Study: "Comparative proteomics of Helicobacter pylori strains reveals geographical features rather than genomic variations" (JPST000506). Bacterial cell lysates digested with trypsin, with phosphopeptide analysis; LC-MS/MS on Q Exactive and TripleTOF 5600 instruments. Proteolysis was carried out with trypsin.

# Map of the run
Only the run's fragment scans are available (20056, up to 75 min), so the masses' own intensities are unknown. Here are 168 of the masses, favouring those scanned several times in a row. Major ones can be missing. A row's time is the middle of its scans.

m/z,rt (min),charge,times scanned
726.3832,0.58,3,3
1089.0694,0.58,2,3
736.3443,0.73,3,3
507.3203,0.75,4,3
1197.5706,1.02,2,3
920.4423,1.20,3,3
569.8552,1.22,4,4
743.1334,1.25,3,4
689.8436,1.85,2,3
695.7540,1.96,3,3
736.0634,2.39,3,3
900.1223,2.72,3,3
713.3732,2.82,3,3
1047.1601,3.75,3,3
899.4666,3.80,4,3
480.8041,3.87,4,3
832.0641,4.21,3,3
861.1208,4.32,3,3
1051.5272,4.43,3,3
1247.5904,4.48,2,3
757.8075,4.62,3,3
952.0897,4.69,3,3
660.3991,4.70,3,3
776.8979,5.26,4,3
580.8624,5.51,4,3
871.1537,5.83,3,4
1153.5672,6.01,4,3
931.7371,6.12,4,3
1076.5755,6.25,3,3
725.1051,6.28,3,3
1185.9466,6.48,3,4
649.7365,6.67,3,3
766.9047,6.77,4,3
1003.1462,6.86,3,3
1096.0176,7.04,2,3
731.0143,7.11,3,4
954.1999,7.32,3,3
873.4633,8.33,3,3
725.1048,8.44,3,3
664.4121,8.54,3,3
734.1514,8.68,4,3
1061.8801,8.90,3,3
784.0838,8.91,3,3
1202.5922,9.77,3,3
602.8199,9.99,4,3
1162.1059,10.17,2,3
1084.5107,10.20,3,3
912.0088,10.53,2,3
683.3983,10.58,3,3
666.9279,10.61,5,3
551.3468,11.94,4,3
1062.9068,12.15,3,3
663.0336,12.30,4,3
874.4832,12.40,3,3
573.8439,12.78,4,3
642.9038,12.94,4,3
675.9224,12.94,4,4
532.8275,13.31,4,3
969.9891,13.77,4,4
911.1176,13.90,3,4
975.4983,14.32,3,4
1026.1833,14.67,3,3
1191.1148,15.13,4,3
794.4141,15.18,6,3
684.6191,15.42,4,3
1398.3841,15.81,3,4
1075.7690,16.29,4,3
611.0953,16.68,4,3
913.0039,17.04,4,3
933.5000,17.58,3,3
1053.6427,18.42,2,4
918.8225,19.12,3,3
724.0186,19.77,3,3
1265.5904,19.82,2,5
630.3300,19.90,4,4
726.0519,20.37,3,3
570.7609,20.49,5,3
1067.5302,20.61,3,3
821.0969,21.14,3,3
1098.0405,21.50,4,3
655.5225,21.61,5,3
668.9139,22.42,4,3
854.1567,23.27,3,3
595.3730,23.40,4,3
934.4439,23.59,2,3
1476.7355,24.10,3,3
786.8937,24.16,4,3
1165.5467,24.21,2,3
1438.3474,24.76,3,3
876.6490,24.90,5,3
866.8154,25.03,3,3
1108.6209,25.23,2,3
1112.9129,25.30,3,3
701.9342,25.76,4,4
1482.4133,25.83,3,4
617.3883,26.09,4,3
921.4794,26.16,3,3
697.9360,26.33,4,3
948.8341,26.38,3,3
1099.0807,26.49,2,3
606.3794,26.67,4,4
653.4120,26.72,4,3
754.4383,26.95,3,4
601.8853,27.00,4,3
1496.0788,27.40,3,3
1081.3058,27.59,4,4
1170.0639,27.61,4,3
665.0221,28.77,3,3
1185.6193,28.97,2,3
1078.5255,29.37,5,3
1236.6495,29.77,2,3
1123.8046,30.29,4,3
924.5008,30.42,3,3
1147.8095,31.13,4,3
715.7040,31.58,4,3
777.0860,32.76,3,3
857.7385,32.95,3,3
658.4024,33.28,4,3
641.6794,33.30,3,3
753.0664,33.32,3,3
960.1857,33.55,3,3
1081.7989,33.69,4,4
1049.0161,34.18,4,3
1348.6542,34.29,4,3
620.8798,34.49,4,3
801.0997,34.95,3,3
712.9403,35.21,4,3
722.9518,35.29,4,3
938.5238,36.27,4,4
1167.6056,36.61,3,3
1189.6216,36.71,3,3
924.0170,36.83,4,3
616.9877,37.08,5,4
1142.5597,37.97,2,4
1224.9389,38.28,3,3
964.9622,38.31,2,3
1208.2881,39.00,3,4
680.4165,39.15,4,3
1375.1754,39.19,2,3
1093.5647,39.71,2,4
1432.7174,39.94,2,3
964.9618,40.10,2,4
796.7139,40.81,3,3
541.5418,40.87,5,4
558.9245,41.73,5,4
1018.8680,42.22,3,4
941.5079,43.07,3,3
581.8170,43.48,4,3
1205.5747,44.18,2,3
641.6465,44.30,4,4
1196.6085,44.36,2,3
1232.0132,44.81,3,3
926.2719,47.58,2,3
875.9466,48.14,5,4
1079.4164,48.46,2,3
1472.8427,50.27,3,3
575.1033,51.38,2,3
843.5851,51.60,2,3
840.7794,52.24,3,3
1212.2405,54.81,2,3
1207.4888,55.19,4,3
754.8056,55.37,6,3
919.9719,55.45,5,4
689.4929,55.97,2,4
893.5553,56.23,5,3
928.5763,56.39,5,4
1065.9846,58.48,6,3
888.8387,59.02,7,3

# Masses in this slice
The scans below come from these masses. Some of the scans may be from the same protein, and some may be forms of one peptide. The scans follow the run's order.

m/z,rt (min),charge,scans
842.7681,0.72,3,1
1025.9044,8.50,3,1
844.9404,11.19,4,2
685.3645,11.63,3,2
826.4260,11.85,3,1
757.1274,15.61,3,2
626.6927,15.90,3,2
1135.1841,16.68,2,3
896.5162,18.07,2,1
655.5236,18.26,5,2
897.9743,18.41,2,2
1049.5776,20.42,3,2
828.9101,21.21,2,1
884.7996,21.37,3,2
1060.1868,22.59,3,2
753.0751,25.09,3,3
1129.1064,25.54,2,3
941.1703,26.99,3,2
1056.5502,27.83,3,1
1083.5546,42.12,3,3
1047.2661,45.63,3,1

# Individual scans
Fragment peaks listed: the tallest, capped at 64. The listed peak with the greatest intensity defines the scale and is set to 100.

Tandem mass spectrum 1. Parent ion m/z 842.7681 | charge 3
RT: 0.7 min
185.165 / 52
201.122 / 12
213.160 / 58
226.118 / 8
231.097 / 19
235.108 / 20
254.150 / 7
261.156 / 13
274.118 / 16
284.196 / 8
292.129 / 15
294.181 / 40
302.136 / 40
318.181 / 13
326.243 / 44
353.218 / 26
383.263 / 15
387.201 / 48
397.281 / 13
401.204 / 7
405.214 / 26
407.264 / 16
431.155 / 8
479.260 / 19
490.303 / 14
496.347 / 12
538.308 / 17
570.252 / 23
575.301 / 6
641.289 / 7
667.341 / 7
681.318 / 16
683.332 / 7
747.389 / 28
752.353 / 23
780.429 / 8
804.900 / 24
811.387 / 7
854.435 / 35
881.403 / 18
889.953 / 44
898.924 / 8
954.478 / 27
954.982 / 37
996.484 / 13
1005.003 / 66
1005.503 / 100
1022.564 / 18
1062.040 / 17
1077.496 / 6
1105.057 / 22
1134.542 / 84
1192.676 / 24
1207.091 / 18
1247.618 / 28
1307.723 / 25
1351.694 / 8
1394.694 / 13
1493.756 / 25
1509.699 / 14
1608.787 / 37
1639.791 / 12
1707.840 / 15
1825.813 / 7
Labelled peaks: y2 +FK (294.18) | y3 +L (407.26) | y4 +M (538.31) | y5 +E (667.34) | y6 +L (780.43) | y8 +NK (1022.56) | y10 +GL (1192.68) | y11 +D (1307.72) | y13 +GE (1493.76) | y13++ (747.39) | y14 +D (1608.79) | y14++ (804.90) | y15 +V (1707.84) | y15++ (854.44) | y16++ +A (889.95) | y17++ +E (954.48) | y18++ +T (1005.00) | y20++ +SI (1105.06) | y22++ +GF (1207.09) | b3 +LGF (318.18) | b4 +S (405.21) | y18-NH3++ (996.48) | b4-H2O (387.20) | internal SI (201.12) | internal TE (231.10) | internal FS (235.11) | internal LF (261.16) | internal GFS-H2O (274.12) | internal GFS (292.13) | internal TEA (302.14) | internal TEAV (401.20) | y17++ iso1 (954.98) | y18++ iso1 (1005.50)
First choice: LGFSITEAVDGEDGLNKLEMLFK
Match probability: 99%
Protein: Chemotaxis protein CheV3 (cheV3, O25154)

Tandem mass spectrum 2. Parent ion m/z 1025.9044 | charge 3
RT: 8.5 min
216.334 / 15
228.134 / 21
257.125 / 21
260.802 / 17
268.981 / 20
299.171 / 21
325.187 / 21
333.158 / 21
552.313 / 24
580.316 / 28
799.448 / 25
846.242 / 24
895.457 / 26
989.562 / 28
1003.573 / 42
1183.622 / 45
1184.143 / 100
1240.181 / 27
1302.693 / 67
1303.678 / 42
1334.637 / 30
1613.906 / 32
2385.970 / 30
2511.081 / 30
Labelled peaks: y11 (1003.57) | y14 +PSN(deam) (1302.69) | y23++ (1183.62) | y24++ +I (1240.18) | b3 +ANA (257.13) | b6-NH3 (580.32) | internal NAL (299.17) | y23++ iso1 (1184.14) | y14 iso1 (1303.68)
First choice: ANALNLIGFNFPFIIKPSN(deam)AGSSLGVSVVK
Match probability: 55%
Protein: D-alanine--D-alanine ligase (ddl, A0ABD7CEV4), if the peptide is right

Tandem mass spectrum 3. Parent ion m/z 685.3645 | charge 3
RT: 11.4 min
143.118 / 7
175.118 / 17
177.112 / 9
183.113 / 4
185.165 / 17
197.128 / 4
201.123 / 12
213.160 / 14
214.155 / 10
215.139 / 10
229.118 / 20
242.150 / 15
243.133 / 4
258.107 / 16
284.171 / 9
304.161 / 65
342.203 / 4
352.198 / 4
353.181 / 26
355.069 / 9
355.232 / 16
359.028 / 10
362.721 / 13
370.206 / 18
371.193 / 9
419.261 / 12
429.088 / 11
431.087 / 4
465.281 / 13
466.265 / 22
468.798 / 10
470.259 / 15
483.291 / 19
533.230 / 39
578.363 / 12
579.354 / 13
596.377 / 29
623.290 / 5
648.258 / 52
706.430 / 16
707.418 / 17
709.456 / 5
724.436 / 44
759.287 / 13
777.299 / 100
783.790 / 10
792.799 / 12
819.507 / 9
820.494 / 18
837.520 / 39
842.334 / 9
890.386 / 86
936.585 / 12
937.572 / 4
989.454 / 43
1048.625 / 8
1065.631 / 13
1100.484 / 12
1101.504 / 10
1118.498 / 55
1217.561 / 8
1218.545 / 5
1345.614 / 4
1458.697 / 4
Labelled peaks: y1 +R (175.12) | y2 +E (304.16) | y4 +ND (533.23) | y5 +D (648.26) | y6 +E (777.30) | y7 +L (890.39) | y8 +V (989.45) | y9 +E (1118.50) | y10 +V (1217.56) | y12 +QL (1458.70) | b2 +QL (242.15) | b3 +Q (370.21) | b4 +L (483.29) | b5 +I (596.38) | b6 +Q (724.44) | b7 +L (837.52) | b8 +V (936.59) | b9 +E (1065.63) | y6-H2O (759.29) | y9-H2O (1100.48) | b3-H2O (352.20) | b3-NH3 (353.18) | b4-H2O (465.28) | b4-NH3 (466.27) | b5-H2O (578.36) | b5-NH3 (579.35) | b6-H2O (706.43) | b7-H2O (819.51) | b7-NH3 (820.49) | a2 (214.16) | internal LV-CO (185.17) | internal VE-CO (201.12) | internal LV (213.16) | internal LE-CO (215.14) | internal VE (229.12) | internal LE (243.13) | internal LVE (342.20) | internal LQL (355.23) | internal QLVE (470.26) | b8 iso1 (937.57) | y9-H2O iso1 (1101.50) | y10 iso1 (1218.55)
First choice: QLQLIQLVEVLEDNDER
Match probability: 99%
Protein: a variant or close relative of Transcription termination/antitermination protein NusA (nusA, P55977)

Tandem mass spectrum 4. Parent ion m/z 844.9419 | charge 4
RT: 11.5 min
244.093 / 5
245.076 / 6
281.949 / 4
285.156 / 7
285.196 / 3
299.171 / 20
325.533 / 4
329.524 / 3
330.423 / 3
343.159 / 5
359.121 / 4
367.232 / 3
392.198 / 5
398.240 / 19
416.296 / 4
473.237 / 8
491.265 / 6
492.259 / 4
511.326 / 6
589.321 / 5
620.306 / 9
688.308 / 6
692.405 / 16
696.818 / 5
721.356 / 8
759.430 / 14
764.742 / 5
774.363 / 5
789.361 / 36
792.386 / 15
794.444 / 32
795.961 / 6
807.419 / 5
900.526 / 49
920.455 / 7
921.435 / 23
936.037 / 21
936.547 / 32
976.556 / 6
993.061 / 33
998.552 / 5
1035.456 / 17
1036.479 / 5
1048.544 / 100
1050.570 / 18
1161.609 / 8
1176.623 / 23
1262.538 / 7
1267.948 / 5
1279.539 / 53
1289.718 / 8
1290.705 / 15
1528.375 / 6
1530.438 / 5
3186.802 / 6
Labelled peaks: y3 +IRK (416.30) | y5 +FE (692.41) | y6 +D (807.42) | y9 +PSG (1048.54) | y10 +K (1176.62) | y11 +L (1289.72) | y14++ +ANI (794.44) | y16++ +IV (900.53) | y17++ +A (936.04) | y18++ +N (993.06) | b3 +FPF (392.20) | b4 +V (491.27) | b5 +E (620.31) | b6 +T (721.36) | b7 +A (792.39) | b8 +E (921.44) | b9 +N (1035.46) | b11 +ED (1279.54) | b7-H2O (774.36) | b11-NH3 (1262.54) | internal EN (244.09) | internal ED (245.08) | internal VAN (285.16) | internal LNA (299.17) | internal DLN (343.16) | internal NED (359.12) | internal NAIV (398.24) | internal PFVE (473.24) | y17++ iso1 (936.55)
First choice: FPFVETAENEDLNAIVANILKPSGDFEIRK
Match probability: 95%
Protein: Protein translocase subunit SecF (secF, O26073)

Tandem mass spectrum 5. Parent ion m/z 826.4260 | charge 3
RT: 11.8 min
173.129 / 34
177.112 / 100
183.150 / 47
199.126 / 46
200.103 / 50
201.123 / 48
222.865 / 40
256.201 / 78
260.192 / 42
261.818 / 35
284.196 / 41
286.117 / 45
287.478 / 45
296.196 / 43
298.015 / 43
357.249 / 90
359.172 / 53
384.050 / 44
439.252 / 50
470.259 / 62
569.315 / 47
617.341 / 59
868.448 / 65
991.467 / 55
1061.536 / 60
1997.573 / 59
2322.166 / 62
Labelled peaks: -
First choice: no peptide assigned

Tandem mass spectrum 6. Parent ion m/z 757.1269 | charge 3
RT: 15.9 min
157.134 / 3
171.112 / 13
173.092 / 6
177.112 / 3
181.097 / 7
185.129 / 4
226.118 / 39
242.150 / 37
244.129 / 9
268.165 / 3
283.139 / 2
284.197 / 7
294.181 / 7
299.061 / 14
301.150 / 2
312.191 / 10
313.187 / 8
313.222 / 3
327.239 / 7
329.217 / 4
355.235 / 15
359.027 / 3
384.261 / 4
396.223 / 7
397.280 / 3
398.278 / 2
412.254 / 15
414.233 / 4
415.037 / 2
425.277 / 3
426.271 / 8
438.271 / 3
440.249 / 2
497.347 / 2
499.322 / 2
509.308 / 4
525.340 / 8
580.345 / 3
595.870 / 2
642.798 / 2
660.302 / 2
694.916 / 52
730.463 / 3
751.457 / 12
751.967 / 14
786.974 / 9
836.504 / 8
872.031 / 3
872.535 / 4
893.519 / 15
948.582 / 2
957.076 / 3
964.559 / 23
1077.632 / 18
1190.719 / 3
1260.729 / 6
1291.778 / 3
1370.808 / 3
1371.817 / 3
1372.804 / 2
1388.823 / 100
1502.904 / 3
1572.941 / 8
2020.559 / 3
Labelled peaks: y6 (730.46) | y7 +Y (893.52) | y8 +A (964.56) | y9 +I (1077.63) | y10 +L (1190.72) | y10++ (595.87) | y11 +T (1291.78) | y12 +P (1388.82) | y12++ (694.92) | y13++ +I (751.46) | y14 +A (1572.94) | y14++ (786.97) | y15++ +V (836.50) | y16++ +A (872.03) | y18++ +GL (957.08) | b2 +AT (173.09) | b3 +A (244.13) | b5 +LG (414.23) | y12-H2O (1370.81) | y12-NH3 (1371.82) | y18-NH3++ (948.58) | b3-H2O (226.12) | b5-H2O (396.22) | b6-H2O (509.31) | b7-H2O (580.35) | internal AL-CO (157.13) | internal LG (171.11) | internal AL (185.13) | internal ALG (242.15) | internal LGL (284.20) | internal IPT-H2O (294.18) | internal IPT (312.19) | internal ALGL (355.24) | internal IPTL (425.28) | y13++ iso1 (751.97) | y16++ iso1 (872.54) | y12-NH3 iso1 (1372.80)
First choice: ATALGLAVAIPTLIAYNSLLRK
Match probability: 99%
Protein: Biopolymer transport protein ExbB (exbB, O25897)

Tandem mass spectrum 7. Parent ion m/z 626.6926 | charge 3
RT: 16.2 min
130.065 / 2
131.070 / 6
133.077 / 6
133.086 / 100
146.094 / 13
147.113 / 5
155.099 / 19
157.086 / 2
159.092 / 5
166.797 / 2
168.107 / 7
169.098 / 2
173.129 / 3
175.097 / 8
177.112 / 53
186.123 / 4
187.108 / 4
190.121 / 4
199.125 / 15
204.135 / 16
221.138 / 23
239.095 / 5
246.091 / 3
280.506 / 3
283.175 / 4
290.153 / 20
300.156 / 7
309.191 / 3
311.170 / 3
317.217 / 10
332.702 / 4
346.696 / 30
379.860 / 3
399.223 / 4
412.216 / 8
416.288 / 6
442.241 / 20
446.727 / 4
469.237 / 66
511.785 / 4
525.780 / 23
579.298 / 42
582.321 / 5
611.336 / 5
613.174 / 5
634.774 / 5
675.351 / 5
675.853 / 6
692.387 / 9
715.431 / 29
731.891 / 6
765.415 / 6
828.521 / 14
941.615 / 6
Labelled peaks: y1 +K (147.11) | y2 +G (204.14) | y3 +L (317.22) | y4 +V (416.29) | y7 +GEL (715.43) | y8 +I (828.52) | y9 +L (941.62) | b3 +(cam)-RLD (442.24) | b4 +H (579.30) | b4++ (290.15) | b5 +L (692.39) | b5++ (346.70) | b6++ +M (412.22) | b7++ +N (469.24) | b8++ +L (525.78) | b9++ +I (582.32) | b11++ +GE (675.35) | b12++ +L (731.89) | y2-H2O (186.12) | y2-NH3 (187.11) | internal MN (246.09) | internal IGE (300.16) | internal GELV (399.22) | b11++ iso1 (675.85)
First choice: (cam)-RLDHLMNLIGELVLGK
Match probability: 60%
Not ruled out: RLD(cam)HLMNLIGELVLGK (10%)
Protein: Sensor histidine kinase CheAY (cheAY, O25153), if the peptide is right

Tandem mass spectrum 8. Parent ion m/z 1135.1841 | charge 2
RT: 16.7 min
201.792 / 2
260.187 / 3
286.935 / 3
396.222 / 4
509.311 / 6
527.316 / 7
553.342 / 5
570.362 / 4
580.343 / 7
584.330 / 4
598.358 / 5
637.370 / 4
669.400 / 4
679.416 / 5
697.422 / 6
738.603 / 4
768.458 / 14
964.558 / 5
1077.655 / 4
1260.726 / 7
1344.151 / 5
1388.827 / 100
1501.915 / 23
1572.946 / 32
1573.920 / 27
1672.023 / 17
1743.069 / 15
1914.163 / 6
Same neutral mass as scan 6, in a different charge state. Shared peaks include scan 6's y8, y9, y12 and y14.
Labelled peaks: y8 (964.56) | y9 +I (1077.66) | y12 +PTL (1388.83) | y13 +I (1501.92) | y14 +A (1572.95) | y15 +V (1672.02) | y16 +A (1743.07) | b6 (527.32) | b7 +A (598.36) | b8 +V (697.42) | b9 +A (768.46) | b5-H2O (396.22) | b6-H2O (509.31) | b7-H2O (580.34) | b8-H2O (679.42) | a7 (570.36)
First choice: ATALGLAVAIPTLIAYNSLLRK
Match probability: 90%
Protein: Biopolymer transport protein ExbB (exbB, O25897)

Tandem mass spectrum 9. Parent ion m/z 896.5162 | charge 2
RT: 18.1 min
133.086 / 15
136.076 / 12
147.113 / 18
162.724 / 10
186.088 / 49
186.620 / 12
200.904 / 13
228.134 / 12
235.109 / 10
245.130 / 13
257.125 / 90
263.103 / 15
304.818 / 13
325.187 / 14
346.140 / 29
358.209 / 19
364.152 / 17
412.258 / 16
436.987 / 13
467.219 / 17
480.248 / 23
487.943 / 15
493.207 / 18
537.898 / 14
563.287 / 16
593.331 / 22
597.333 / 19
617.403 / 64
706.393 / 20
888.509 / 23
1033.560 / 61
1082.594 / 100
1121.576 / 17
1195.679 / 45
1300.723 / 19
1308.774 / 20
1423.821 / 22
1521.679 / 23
Labelled peaks: y1 +K (147.11) | y5 (617.40) | y10 (1195.68) | y11 +L (1308.77) | b2 +AN (186.09) | b3 +A (257.13) | b6 +LNL (597.33) | internal LN (228.13) | internal FP (245.13) | internal PFI (358.21) | internal ALNL (412.26)
First choice: ANALNLIGFNFPFIIK
Match probability: 90%
Protein: D-alanine--D-alanine ligase (ddl, A0ABD7CEV4)

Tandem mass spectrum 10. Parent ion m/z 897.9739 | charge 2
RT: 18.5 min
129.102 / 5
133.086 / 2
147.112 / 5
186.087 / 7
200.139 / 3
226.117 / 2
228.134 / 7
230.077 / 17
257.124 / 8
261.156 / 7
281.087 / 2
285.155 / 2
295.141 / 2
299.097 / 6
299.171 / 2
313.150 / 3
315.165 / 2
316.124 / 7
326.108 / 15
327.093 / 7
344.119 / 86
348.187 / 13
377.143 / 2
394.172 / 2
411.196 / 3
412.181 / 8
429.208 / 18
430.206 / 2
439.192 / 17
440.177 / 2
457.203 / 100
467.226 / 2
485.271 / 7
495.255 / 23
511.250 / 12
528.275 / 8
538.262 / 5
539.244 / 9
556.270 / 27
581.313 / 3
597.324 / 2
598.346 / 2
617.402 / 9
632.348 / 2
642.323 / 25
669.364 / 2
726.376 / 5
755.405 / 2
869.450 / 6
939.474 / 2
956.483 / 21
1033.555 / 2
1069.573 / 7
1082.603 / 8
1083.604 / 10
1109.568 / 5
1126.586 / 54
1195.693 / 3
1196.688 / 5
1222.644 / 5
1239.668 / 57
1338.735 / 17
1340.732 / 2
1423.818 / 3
Labelled peaks: -
First choice: not identified

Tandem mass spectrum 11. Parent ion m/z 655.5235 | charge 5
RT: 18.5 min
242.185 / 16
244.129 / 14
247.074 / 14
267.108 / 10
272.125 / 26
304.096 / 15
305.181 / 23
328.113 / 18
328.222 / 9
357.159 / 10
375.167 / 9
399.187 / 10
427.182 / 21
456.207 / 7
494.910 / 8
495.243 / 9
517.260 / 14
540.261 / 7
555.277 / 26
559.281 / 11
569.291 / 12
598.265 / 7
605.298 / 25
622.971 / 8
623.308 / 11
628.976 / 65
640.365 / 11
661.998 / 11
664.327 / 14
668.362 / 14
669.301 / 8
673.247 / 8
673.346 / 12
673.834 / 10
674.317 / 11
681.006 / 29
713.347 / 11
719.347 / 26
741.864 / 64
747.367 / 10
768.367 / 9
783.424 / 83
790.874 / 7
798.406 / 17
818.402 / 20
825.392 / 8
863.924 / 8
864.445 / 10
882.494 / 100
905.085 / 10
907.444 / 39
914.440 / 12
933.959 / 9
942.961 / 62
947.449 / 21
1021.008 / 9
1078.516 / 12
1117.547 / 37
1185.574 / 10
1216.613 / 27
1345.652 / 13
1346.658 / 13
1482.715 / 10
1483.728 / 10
Labelled peaks: b8 (818.40) | b17++ (933.96) | b17+++ (622.97) | b25+++ (905.09) | y2-NH3 (244.13) | b9-NH3 (914.44) | b17+++ iso1 (623.31)
First choice: SFPMAIGNIMKTLGYKNN(deam)FYYGGSGIWNK at M+1
Match probability: 20%
Not ruled out: SFPMAIGN(deam)IMKTLGYKNNFYYGGSGIWNK at M+1 (10%); SFPMAIGNIMKTLGYKN(deam)NFYYGGSGIWNK at M+1 (10%)
Protein: LTA synthase family protein (F7218_04850, A0A7K1P0G2), if the peptide is right

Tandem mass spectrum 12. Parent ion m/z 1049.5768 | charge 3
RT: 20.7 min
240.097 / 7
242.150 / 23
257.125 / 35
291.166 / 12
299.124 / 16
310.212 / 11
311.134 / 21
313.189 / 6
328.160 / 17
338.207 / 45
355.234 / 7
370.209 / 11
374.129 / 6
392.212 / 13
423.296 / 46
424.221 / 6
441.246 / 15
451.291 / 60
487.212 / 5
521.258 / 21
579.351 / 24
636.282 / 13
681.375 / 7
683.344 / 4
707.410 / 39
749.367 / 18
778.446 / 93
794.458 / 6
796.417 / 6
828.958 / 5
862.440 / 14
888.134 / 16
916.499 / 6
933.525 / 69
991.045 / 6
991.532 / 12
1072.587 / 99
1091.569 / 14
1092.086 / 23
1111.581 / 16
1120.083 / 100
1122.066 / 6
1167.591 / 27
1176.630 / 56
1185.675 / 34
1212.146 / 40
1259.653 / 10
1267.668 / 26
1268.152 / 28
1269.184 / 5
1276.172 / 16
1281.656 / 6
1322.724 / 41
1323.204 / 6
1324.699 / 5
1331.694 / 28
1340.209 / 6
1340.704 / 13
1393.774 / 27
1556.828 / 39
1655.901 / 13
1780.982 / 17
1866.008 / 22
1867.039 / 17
Labelled peaks: y3 +SGK (291.17) | y4 +T (392.21) | y5 +E (521.26) | y6 +D (636.28) | y7 +L (749.37) | y8 +I (862.44) | y10 +PI (1072.59) | y11 +L (1185.68) | y12 +H (1322.72) | y13 +A (1393.77) | y14 +Y (1556.83) | y15 +V (1655.90) | y17 +PI (1866.01) | y17++ (933.53) | y18++ +D (991.05) | y20++ +SN (1091.57) | y21++ +G (1120.08) | y22++ +L (1176.63) | y23++ +A (1212.15) | y24++ +Q (1276.17) | y25++ +Q (1340.21) | b2 +QI (242.15) | b3 +L (355.23) | y21-NH3++ (1111.58) | y24-NH3++ (1267.67) | y25-NH3++ (1331.69) | b3-NH3 (338.21) | b4-NH3 (451.29) | b5-NH3 (579.35) | b6-NH3 (707.41) | b7-NH3 (778.45) | internal QQ (257.13) | internal PIV (310.21) | internal QAL (313.19) | internal QQA (328.16) | internal IQQ (370.21) | internal GSND (374.13) | internal IQQA (441.25) | internal PIVYAH (681.38) | y18++ iso1 (991.53) | y20++ iso1 (1092.09) | y24-NH3++ iso1 (1268.15) | y25++ iso1 (1340.70) | y17 iso1 (1867.04)
First choice: QILIQQALGSNDPIVYAHLPIILDETSGK
Match probability: 99%
Protein: a variant or close relative of GlutamylGlutaminyl-tRNA synthetase (gltX2, O25360)

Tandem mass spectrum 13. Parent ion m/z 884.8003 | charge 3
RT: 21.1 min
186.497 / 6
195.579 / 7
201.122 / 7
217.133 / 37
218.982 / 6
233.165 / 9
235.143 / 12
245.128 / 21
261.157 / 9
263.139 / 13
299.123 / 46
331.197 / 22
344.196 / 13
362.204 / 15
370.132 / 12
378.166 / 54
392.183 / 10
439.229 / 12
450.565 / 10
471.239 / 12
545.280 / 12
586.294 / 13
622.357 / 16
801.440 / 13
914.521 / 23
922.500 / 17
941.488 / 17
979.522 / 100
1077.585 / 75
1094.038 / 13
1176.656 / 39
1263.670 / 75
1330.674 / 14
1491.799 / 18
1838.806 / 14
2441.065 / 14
Labelled peaks: y3 +NTK (362.20) | y5 +FL (622.36) | y9 (922.50) | y10 +G (979.52) | b2 +LF (261.16) | b5 +PNN (586.29) | b8 +INQ (941.49) | b11 +FIE (1330.67) | y3-H2O (344.20) | a2 (233.17) | internal PNNI (439.23)
First choice: LFPNNINQFIEPFVGGGSVFLNTK
Match probability: 90%
Protein: Site-specific DNA-methyltransferase (adenine-specific) (C1IM2, Q3S3S8)

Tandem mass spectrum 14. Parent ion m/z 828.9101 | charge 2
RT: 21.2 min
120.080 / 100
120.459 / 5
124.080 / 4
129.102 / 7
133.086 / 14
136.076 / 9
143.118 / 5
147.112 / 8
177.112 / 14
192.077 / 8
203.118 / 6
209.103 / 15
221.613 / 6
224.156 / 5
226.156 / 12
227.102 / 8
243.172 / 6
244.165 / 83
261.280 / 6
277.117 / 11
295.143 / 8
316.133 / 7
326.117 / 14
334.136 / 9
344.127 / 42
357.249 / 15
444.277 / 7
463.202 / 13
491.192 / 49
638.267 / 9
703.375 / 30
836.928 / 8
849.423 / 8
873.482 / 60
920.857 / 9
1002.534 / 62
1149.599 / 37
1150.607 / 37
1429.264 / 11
Labelled peaks: y1 +K (147.11) | y2 +P (244.17) | y3 +L (357.25) | y4 +S (444.28) | y6 +C(cam)V (703.38) | y8 +GL (873.48) | y9 +E (1002.53) | y10 +F (1149.60) | y1-H2O (129.10) | y2-H2O (226.16) | internal FE (277.12) | internal FF (295.14) | internal FEG-H2O (316.13) | internal FEG (334.14) | F immonium (120.08) | y10 iso1 (1150.61)
First choice: C(cam)SLFFEGLC(cam)VSLPK
Match probability: 99%
Protein: Radical SAM protein (F7218_01780, A0A7K1NYW8) (or a close relative)

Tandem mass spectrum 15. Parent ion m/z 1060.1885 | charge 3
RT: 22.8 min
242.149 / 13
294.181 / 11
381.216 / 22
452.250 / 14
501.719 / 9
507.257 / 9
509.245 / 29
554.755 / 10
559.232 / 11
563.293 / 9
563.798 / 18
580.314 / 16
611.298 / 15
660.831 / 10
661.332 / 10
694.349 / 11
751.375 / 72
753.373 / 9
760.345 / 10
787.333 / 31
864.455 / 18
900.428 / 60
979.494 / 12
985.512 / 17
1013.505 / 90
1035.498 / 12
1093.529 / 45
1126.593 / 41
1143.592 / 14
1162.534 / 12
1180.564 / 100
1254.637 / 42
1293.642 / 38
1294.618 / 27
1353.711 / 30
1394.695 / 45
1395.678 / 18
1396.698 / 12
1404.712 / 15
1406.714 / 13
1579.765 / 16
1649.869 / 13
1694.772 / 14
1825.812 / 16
Labelled peaks: y2 +FK (294.18) | y3 +S (381.22) | y4 +A (452.25) | y5 +Q (580.31) | y6 +N (694.35) | y7 +G (751.38) | y8 +L (864.46) | y10 +DN (1093.53) | y11 +S (1180.56) | y12 +L (1293.64) | y13 +T (1394.70) | y15 +NA (1579.77) | y16 +D (1694.77) | y17 +M (1825.81) | b5 (509.25) | b7 +YD (787.33) | b8 +L (900.43) | b9 +L (1013.51) | b9++ (507.26) | b10 +L (1126.59) | b10++ (563.80) | b11 +Q (1254.64) | b12 +V (1353.71) | y5-NH3 (563.29) | y11-H2O (1162.53) | a9 (985.51) | internal LQ (242.15) | y13 iso1 (1395.68) | y13 iso2 (1396.70)
First choice: AHSNVYDLLLQVMDNATLSDNLGNQASFK
Match probability: 99%
Protein: Chaperone protein ClpB (RGC53_04475, A0AAW8XIA8)

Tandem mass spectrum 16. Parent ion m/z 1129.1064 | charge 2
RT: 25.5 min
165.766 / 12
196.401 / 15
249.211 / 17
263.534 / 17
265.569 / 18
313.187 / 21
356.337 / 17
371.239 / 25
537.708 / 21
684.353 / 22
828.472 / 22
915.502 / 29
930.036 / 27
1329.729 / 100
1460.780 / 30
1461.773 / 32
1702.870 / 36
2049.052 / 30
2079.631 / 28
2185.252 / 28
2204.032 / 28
Labelled peaks: y3 +PVR (371.24) | y7 (828.47) | y8 +S (915.50) | y12 (1329.73) | y13 +M (1460.78) | b6 (684.35) | internal PSK (313.19) | y13 iso1 (1461.77)
First choice: LPSKEELMGMLLSVWTAPVR
Match probability: 90%
Protein: a variant or close relative of Large ribosomal subunit protein uL10 (rplJ, P56036)

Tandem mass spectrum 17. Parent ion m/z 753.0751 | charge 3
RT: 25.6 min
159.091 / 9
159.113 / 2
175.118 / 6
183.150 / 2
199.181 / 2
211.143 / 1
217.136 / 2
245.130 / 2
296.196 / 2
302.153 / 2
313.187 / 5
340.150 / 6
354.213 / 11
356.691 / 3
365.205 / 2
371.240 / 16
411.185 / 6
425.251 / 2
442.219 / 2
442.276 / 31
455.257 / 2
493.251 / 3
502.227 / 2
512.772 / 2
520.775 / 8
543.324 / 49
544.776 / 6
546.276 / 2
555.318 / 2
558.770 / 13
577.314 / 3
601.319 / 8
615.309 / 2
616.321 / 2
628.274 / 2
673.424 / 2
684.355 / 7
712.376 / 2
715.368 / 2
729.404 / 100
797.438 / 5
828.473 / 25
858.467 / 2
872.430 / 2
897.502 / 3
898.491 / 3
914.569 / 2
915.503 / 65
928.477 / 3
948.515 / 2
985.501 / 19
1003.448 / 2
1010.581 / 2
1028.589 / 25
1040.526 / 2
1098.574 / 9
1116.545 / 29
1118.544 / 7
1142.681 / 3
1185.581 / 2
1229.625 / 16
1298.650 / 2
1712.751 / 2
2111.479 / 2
Same neutral mass as scan 16, in a different charge state and at about the same time. Shared peaks include that scan's b6, y3, y7 and y8.
Labelled peaks: y1 +R (175.12) | y3 +PV (371.24) | y4 +A (442.28) | y5 +T (543.32) | y6 +W (729.40) | y6++ (365.21) | y7 +V (828.47) | y8 +S (915.50) | y9 +L (1028.59) | b2 +LP (211.14) | b5 +SKE (555.32) | b6 +E (684.36) | b7 +L (797.44) | b8 +M (928.48) | b9 +G (985.50) | b9++ (493.25) | b10 +M (1116.55) | b10++ (558.77) | b11 +L (1229.63) | b11++ (615.31) | b13++ +LS (715.37) | y3-NH3 (354.21) | y4-NH3 (425.25) | y6-NH3 (712.38) | y6-NH3++ (356.69) | y8-H2O (897.50) | y9-H2O (1010.58) | a2 (183.15) | internal LM-CO (217.14) | internal LM (245.13) | internal LMG (302.15) | internal PSK (313.19) | W immonium (159.09) | y8-H2O iso1 (898.49)
First choice: LPSKEELMGMLLSVWTAPVR
Match probability: 99%
Protein: a variant or close relative of Large ribosomal subunit protein uL10 (rplJ, P56036)

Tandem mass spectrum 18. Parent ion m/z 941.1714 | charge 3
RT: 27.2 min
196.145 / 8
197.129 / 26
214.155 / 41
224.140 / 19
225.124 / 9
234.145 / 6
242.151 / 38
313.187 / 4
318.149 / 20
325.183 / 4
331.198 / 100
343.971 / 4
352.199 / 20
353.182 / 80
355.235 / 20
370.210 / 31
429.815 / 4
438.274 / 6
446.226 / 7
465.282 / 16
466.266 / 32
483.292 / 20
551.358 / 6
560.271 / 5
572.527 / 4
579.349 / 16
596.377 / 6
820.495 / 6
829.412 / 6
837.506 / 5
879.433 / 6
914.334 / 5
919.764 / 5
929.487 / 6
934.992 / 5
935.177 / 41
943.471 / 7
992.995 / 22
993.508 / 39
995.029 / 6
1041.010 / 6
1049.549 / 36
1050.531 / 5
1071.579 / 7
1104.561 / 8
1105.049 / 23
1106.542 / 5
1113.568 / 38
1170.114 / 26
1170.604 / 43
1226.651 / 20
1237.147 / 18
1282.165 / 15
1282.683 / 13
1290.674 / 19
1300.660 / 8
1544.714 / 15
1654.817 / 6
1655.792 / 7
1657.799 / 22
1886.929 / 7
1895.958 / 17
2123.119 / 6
Against scan 3, this peptide measures about 767.42 Da heavier. The peaks in common include that scan's b2, b3, b4, b5 and b7. Shifted by that mass: that scan's y2 to 1071.58 (y9 here), y4 to 1300.66 (y11 here), y6 to 1544.71 (y13 here), y7 to 1657.80 (y14 here).
Labelled peaks: y2 +SK (234.15) | y3 +P (331.20) | y4 +D (446.23) | y5 +N (560.27) | y9 (1071.58) | y11 +ND (1300.66) | y13 +ED (1544.71) | y14 +L (1657.80) | y14++ (829.41) | y16++ +EV (943.47) | y17++ +V (993.00) | y18++ +L (1049.55) | y19++ +Q (1113.57) | y20++ +I (1170.11) | y21++ +L (1226.65) | y22++ +Q (1290.67) | b2 +QL (242.15) | b3 +Q (370.21) | b4 +L (483.29) | b5 +I (596.38) | b7 +QL (837.51) | y3-H2O (313.19) | y18-NH3++ (1041.01) | y19-H2O++ (1104.56) | y19-NH3++ (1105.05) | y22-NH3++ (1282.17) | b2-H2O (224.14) | b2-NH3 (225.12) | b3-H2O (352.20) | b3-NH3 (353.18) | b4-H2O (465.28) | b4-NH3 (466.27) | b5-NH3 (579.35) | b7-NH3 (820.50) | b21-H2O++ (1237.15) | a2 (214.16) | p-H2O+++ (935.18) | internal LQL (355.24) | y17++ iso1 (993.51) | y20++ iso1 (1170.60) | y22-NH3++ iso1 (1282.68)
First choice: QLQLIQLVEVLEDNDERLINDPSK
Match probability: 99%
Protein: a variant or close relative of Transcription termination/antitermination protein NusA (nusA, P55977)

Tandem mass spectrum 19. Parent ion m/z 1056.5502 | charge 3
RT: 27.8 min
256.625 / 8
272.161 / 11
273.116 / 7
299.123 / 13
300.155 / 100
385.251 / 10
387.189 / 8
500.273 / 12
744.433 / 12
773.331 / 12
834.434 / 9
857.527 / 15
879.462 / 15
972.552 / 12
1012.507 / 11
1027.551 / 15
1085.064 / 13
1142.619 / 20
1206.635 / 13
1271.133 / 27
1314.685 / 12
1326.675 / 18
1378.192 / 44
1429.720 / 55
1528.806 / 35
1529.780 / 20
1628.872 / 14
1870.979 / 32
Labelled peaks: y6 (744.43) | y7 +I (857.53) | y8 +D (972.55) | y11 +ENV (1314.69) | y12 +D (1429.72) | y13 +V (1528.81) | y18++ (1027.55) | y19++ +D (1085.06) | y24++ (1378.19) | b3 +ADI (300.16) | b5 +LS (500.27) | y3-H2O (385.25) | a3 (272.16)
First choice: ADILSQEEIDALLEVVDENVDIQNVQKK
Match probability: 90%
Protein: Flagellar motor switch protein FliM (AA973_02020, A0A1A9HC06)

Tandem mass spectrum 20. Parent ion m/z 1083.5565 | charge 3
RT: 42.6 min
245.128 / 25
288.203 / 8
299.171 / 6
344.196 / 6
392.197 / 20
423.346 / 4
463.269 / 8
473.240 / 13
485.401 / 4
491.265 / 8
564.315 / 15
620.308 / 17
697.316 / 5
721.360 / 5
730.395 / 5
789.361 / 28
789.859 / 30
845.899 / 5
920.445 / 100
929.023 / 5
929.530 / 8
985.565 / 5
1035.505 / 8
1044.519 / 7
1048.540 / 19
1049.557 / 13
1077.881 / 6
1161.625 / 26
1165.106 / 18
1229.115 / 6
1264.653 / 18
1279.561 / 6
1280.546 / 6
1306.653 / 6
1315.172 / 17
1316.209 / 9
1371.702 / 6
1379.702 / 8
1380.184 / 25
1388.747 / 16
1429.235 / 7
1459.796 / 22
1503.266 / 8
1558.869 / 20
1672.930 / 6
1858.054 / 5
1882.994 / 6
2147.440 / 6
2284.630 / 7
Relative to scan 4, the neutral mass is about 128.09 Da lighter. The peaks in common include scan 4's b3, b4, b5, b6 and b11. Shifted by that mass: that scan's y3 to 288.20 (y2 here), y5 to 564.32 (y4 here), y9 to 920.45 (y8 here), y10 to 1048.54 (y9 here), y11 to 1161.63 (y10 here).
Labelled peaks: y2 +IR (288.20) | y4 +FE (564.32) | y8 (920.45) | y9 +K (1048.54) | y10 +L (1161.63) | y12 +NI (1388.75) | y13 +A (1459.80) | y13++ (730.40) | y14 +V (1558.87) | y17++ +NAI (929.02) | y18++ +L (985.57) | y22++ (1229.12) | y23++ +A (1264.65) | y24++ +T (1315.17) | y25++ +E (1379.70) | y26++ +V (1429.24) | b2 +FP (245.13) | b3 +F (392.20) | b4 +V (491.27) | b5 +E (620.31) | b6 +T (721.36) | b11 (1279.56) | b21++ (1165.11) | y24-NH3++ (1306.65) | a4 (463.27) | p-NH3+++ (1077.88) | internal LNA (299.17) | internal PFV (344.20) | internal PFVE (473.24) | y17++ iso1 (929.53) | y9 iso1 (1049.56) | b11 iso1 (1280.55) | y25++ iso1 (1380.18)
First choice: FPFVETAENEDLNAIVANILKPSGDFEIR
Match probability: 98%
Protein: Protein translocase subunit SecF (secF, O26073)

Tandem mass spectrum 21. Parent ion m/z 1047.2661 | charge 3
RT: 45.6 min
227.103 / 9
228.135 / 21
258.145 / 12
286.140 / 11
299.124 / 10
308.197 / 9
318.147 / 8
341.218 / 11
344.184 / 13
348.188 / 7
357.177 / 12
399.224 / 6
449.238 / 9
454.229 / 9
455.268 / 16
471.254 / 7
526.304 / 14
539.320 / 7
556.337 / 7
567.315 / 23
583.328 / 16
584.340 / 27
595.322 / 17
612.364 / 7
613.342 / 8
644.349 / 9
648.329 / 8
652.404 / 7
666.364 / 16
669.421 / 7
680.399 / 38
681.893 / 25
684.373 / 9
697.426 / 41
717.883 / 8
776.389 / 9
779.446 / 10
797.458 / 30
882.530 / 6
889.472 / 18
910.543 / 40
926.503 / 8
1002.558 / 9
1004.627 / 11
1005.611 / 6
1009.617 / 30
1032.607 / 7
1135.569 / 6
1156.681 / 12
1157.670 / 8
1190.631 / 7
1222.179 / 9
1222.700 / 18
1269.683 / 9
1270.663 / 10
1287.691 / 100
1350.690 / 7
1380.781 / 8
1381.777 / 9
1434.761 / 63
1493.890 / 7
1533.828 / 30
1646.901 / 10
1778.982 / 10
Labelled peaks: y3 +SNK (348.19) | y4 +T (449.24) | y6 +QA (648.33) | y7 +Q (776.39) | y8 +L (889.47) | y9 +I (1002.56) | y11 +ST (1190.63) | y12 +P (1287.69) | y12++ (644.35) | y13 +F (1434.76) | y13++ (717.88) | y14 +V (1533.83) | y15 +L (1646.90) | y23++ (1222.18) | b2 +LN (228.14) | b3 +L (341.22) | b6 +SGV (584.34) | b7 +I (697.43) | b10 +PPI (1004.63) | b14 (1380.78) | b15 +L (1493.89) | y12-H2O (1269.68) | y12-NH3 (1270.66) | b6-NH3 (567.32) | b7-NH3 (680.40) | a6 (556.34) | a7 (669.42) | internal LSG (258.15) | internal PST (286.14) | internal IPP (308.20) | internal PSTI (399.22) | internal PPIF (455.27) | internal PPIFA (526.30) | internal PPIFAS (613.34) | y23++ iso1 (1222.70) | b14 iso1 (1381.78)
First choice: LNLSGVIPPIFASALLVFPSTILQQATSNK
Match probability: 99%
Protein: Protein translocase subunit SecY (secY, O25879)

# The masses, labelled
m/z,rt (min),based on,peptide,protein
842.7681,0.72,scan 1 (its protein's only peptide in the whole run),LGFSITEAVDGEDGLNKLEMLFK,cheV3 (rests on one peptide)
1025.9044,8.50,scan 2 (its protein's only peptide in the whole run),ANALNLIGFNFPFIIKPSN(deam)AGSSLGVSVVK (uncertain),"ddl, if the peptide is right (rests on one peptide)"
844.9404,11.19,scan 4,FPFVETAENEDLNAIVANILKPSGDFEIRK,secF
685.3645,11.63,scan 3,QLQLIQLVEVLEDNDER,a variant or close relative of nusA
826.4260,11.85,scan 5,unassigned,-
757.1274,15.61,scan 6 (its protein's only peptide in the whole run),ATALGLAVAIPTLIAYNSLLRK,exbB (rests on one peptide)
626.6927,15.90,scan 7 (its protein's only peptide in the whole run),(cam)-RLDHLMNLIGELVLGK (uncertain),"cheAY, if the peptide is right (rests on one peptide)"
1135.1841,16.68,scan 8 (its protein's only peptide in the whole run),ATALGLAVAIPTLIAYNSLLRK,exbB (rests on one peptide)
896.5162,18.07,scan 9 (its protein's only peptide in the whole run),ANALNLIGFNFPFIIK,ddl (rests on one peptide)
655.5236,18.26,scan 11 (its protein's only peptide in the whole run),SFPMAIGNIMKTLGYKNN(deam)FYYGGSGIWNK at M+1 (only a guess),"LTA synthase family protein (A0A7K1P0G2), if the peptide is right (rests on one peptide)"
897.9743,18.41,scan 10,unassigned,-
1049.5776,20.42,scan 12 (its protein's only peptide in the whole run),QILIQQALGSNDPIVYAHLPIILDETSGK,a variant or close relative of gltX2 (rests on one peptide)
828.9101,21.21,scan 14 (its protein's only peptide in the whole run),C(cam)SLFFEGLC(cam)VSLPK,Radical SAM protein (A0A7K1NYW8) (or a close relative) (rests on one peptide)
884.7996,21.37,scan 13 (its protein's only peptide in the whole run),LFPNNINQFIEPFVGGGSVFLNTK,C1IM2 (rests on one peptide)
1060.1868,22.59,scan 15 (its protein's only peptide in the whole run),AHSNVYDLLLQVMDNATLSDNLGNQASFK,Chaperone protein ClpB (A0AAW8XIA8) (rests on one peptide)
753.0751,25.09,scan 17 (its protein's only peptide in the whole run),LPSKEELMGMLLSVWTAPVR,a variant or close relative of rplJ (rests on one peptide)
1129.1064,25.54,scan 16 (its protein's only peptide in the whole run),LPSKEELMGMLLSVWTAPVR,a variant or close relative of rplJ (rests on one peptide)
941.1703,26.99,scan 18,QLQLIQLVEVLEDNDERLINDPSK,a variant or close relative of nusA
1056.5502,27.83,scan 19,ADILSQEEIDALLEVVDENVDIQNVQKK,Flagellar motor switch protein FliM (A0A1A9HC06)
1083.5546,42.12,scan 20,FPFVETAENEDLNAIVANILKPSGDFEIR,secF
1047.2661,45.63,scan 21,LNLSGVIPPIFASALLVFPSTILQQATSNK,secY

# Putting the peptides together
- Scans 3 and 18: 2 peptides of Transcription termination/antitermination protein NusA (nusA, P55977) or of its close relatives.
- Scans 4 and 20: 2 peptides of Protein translocase subunit SecF (secF, O26073). These scans cover residues 92-121 of its 323 residues.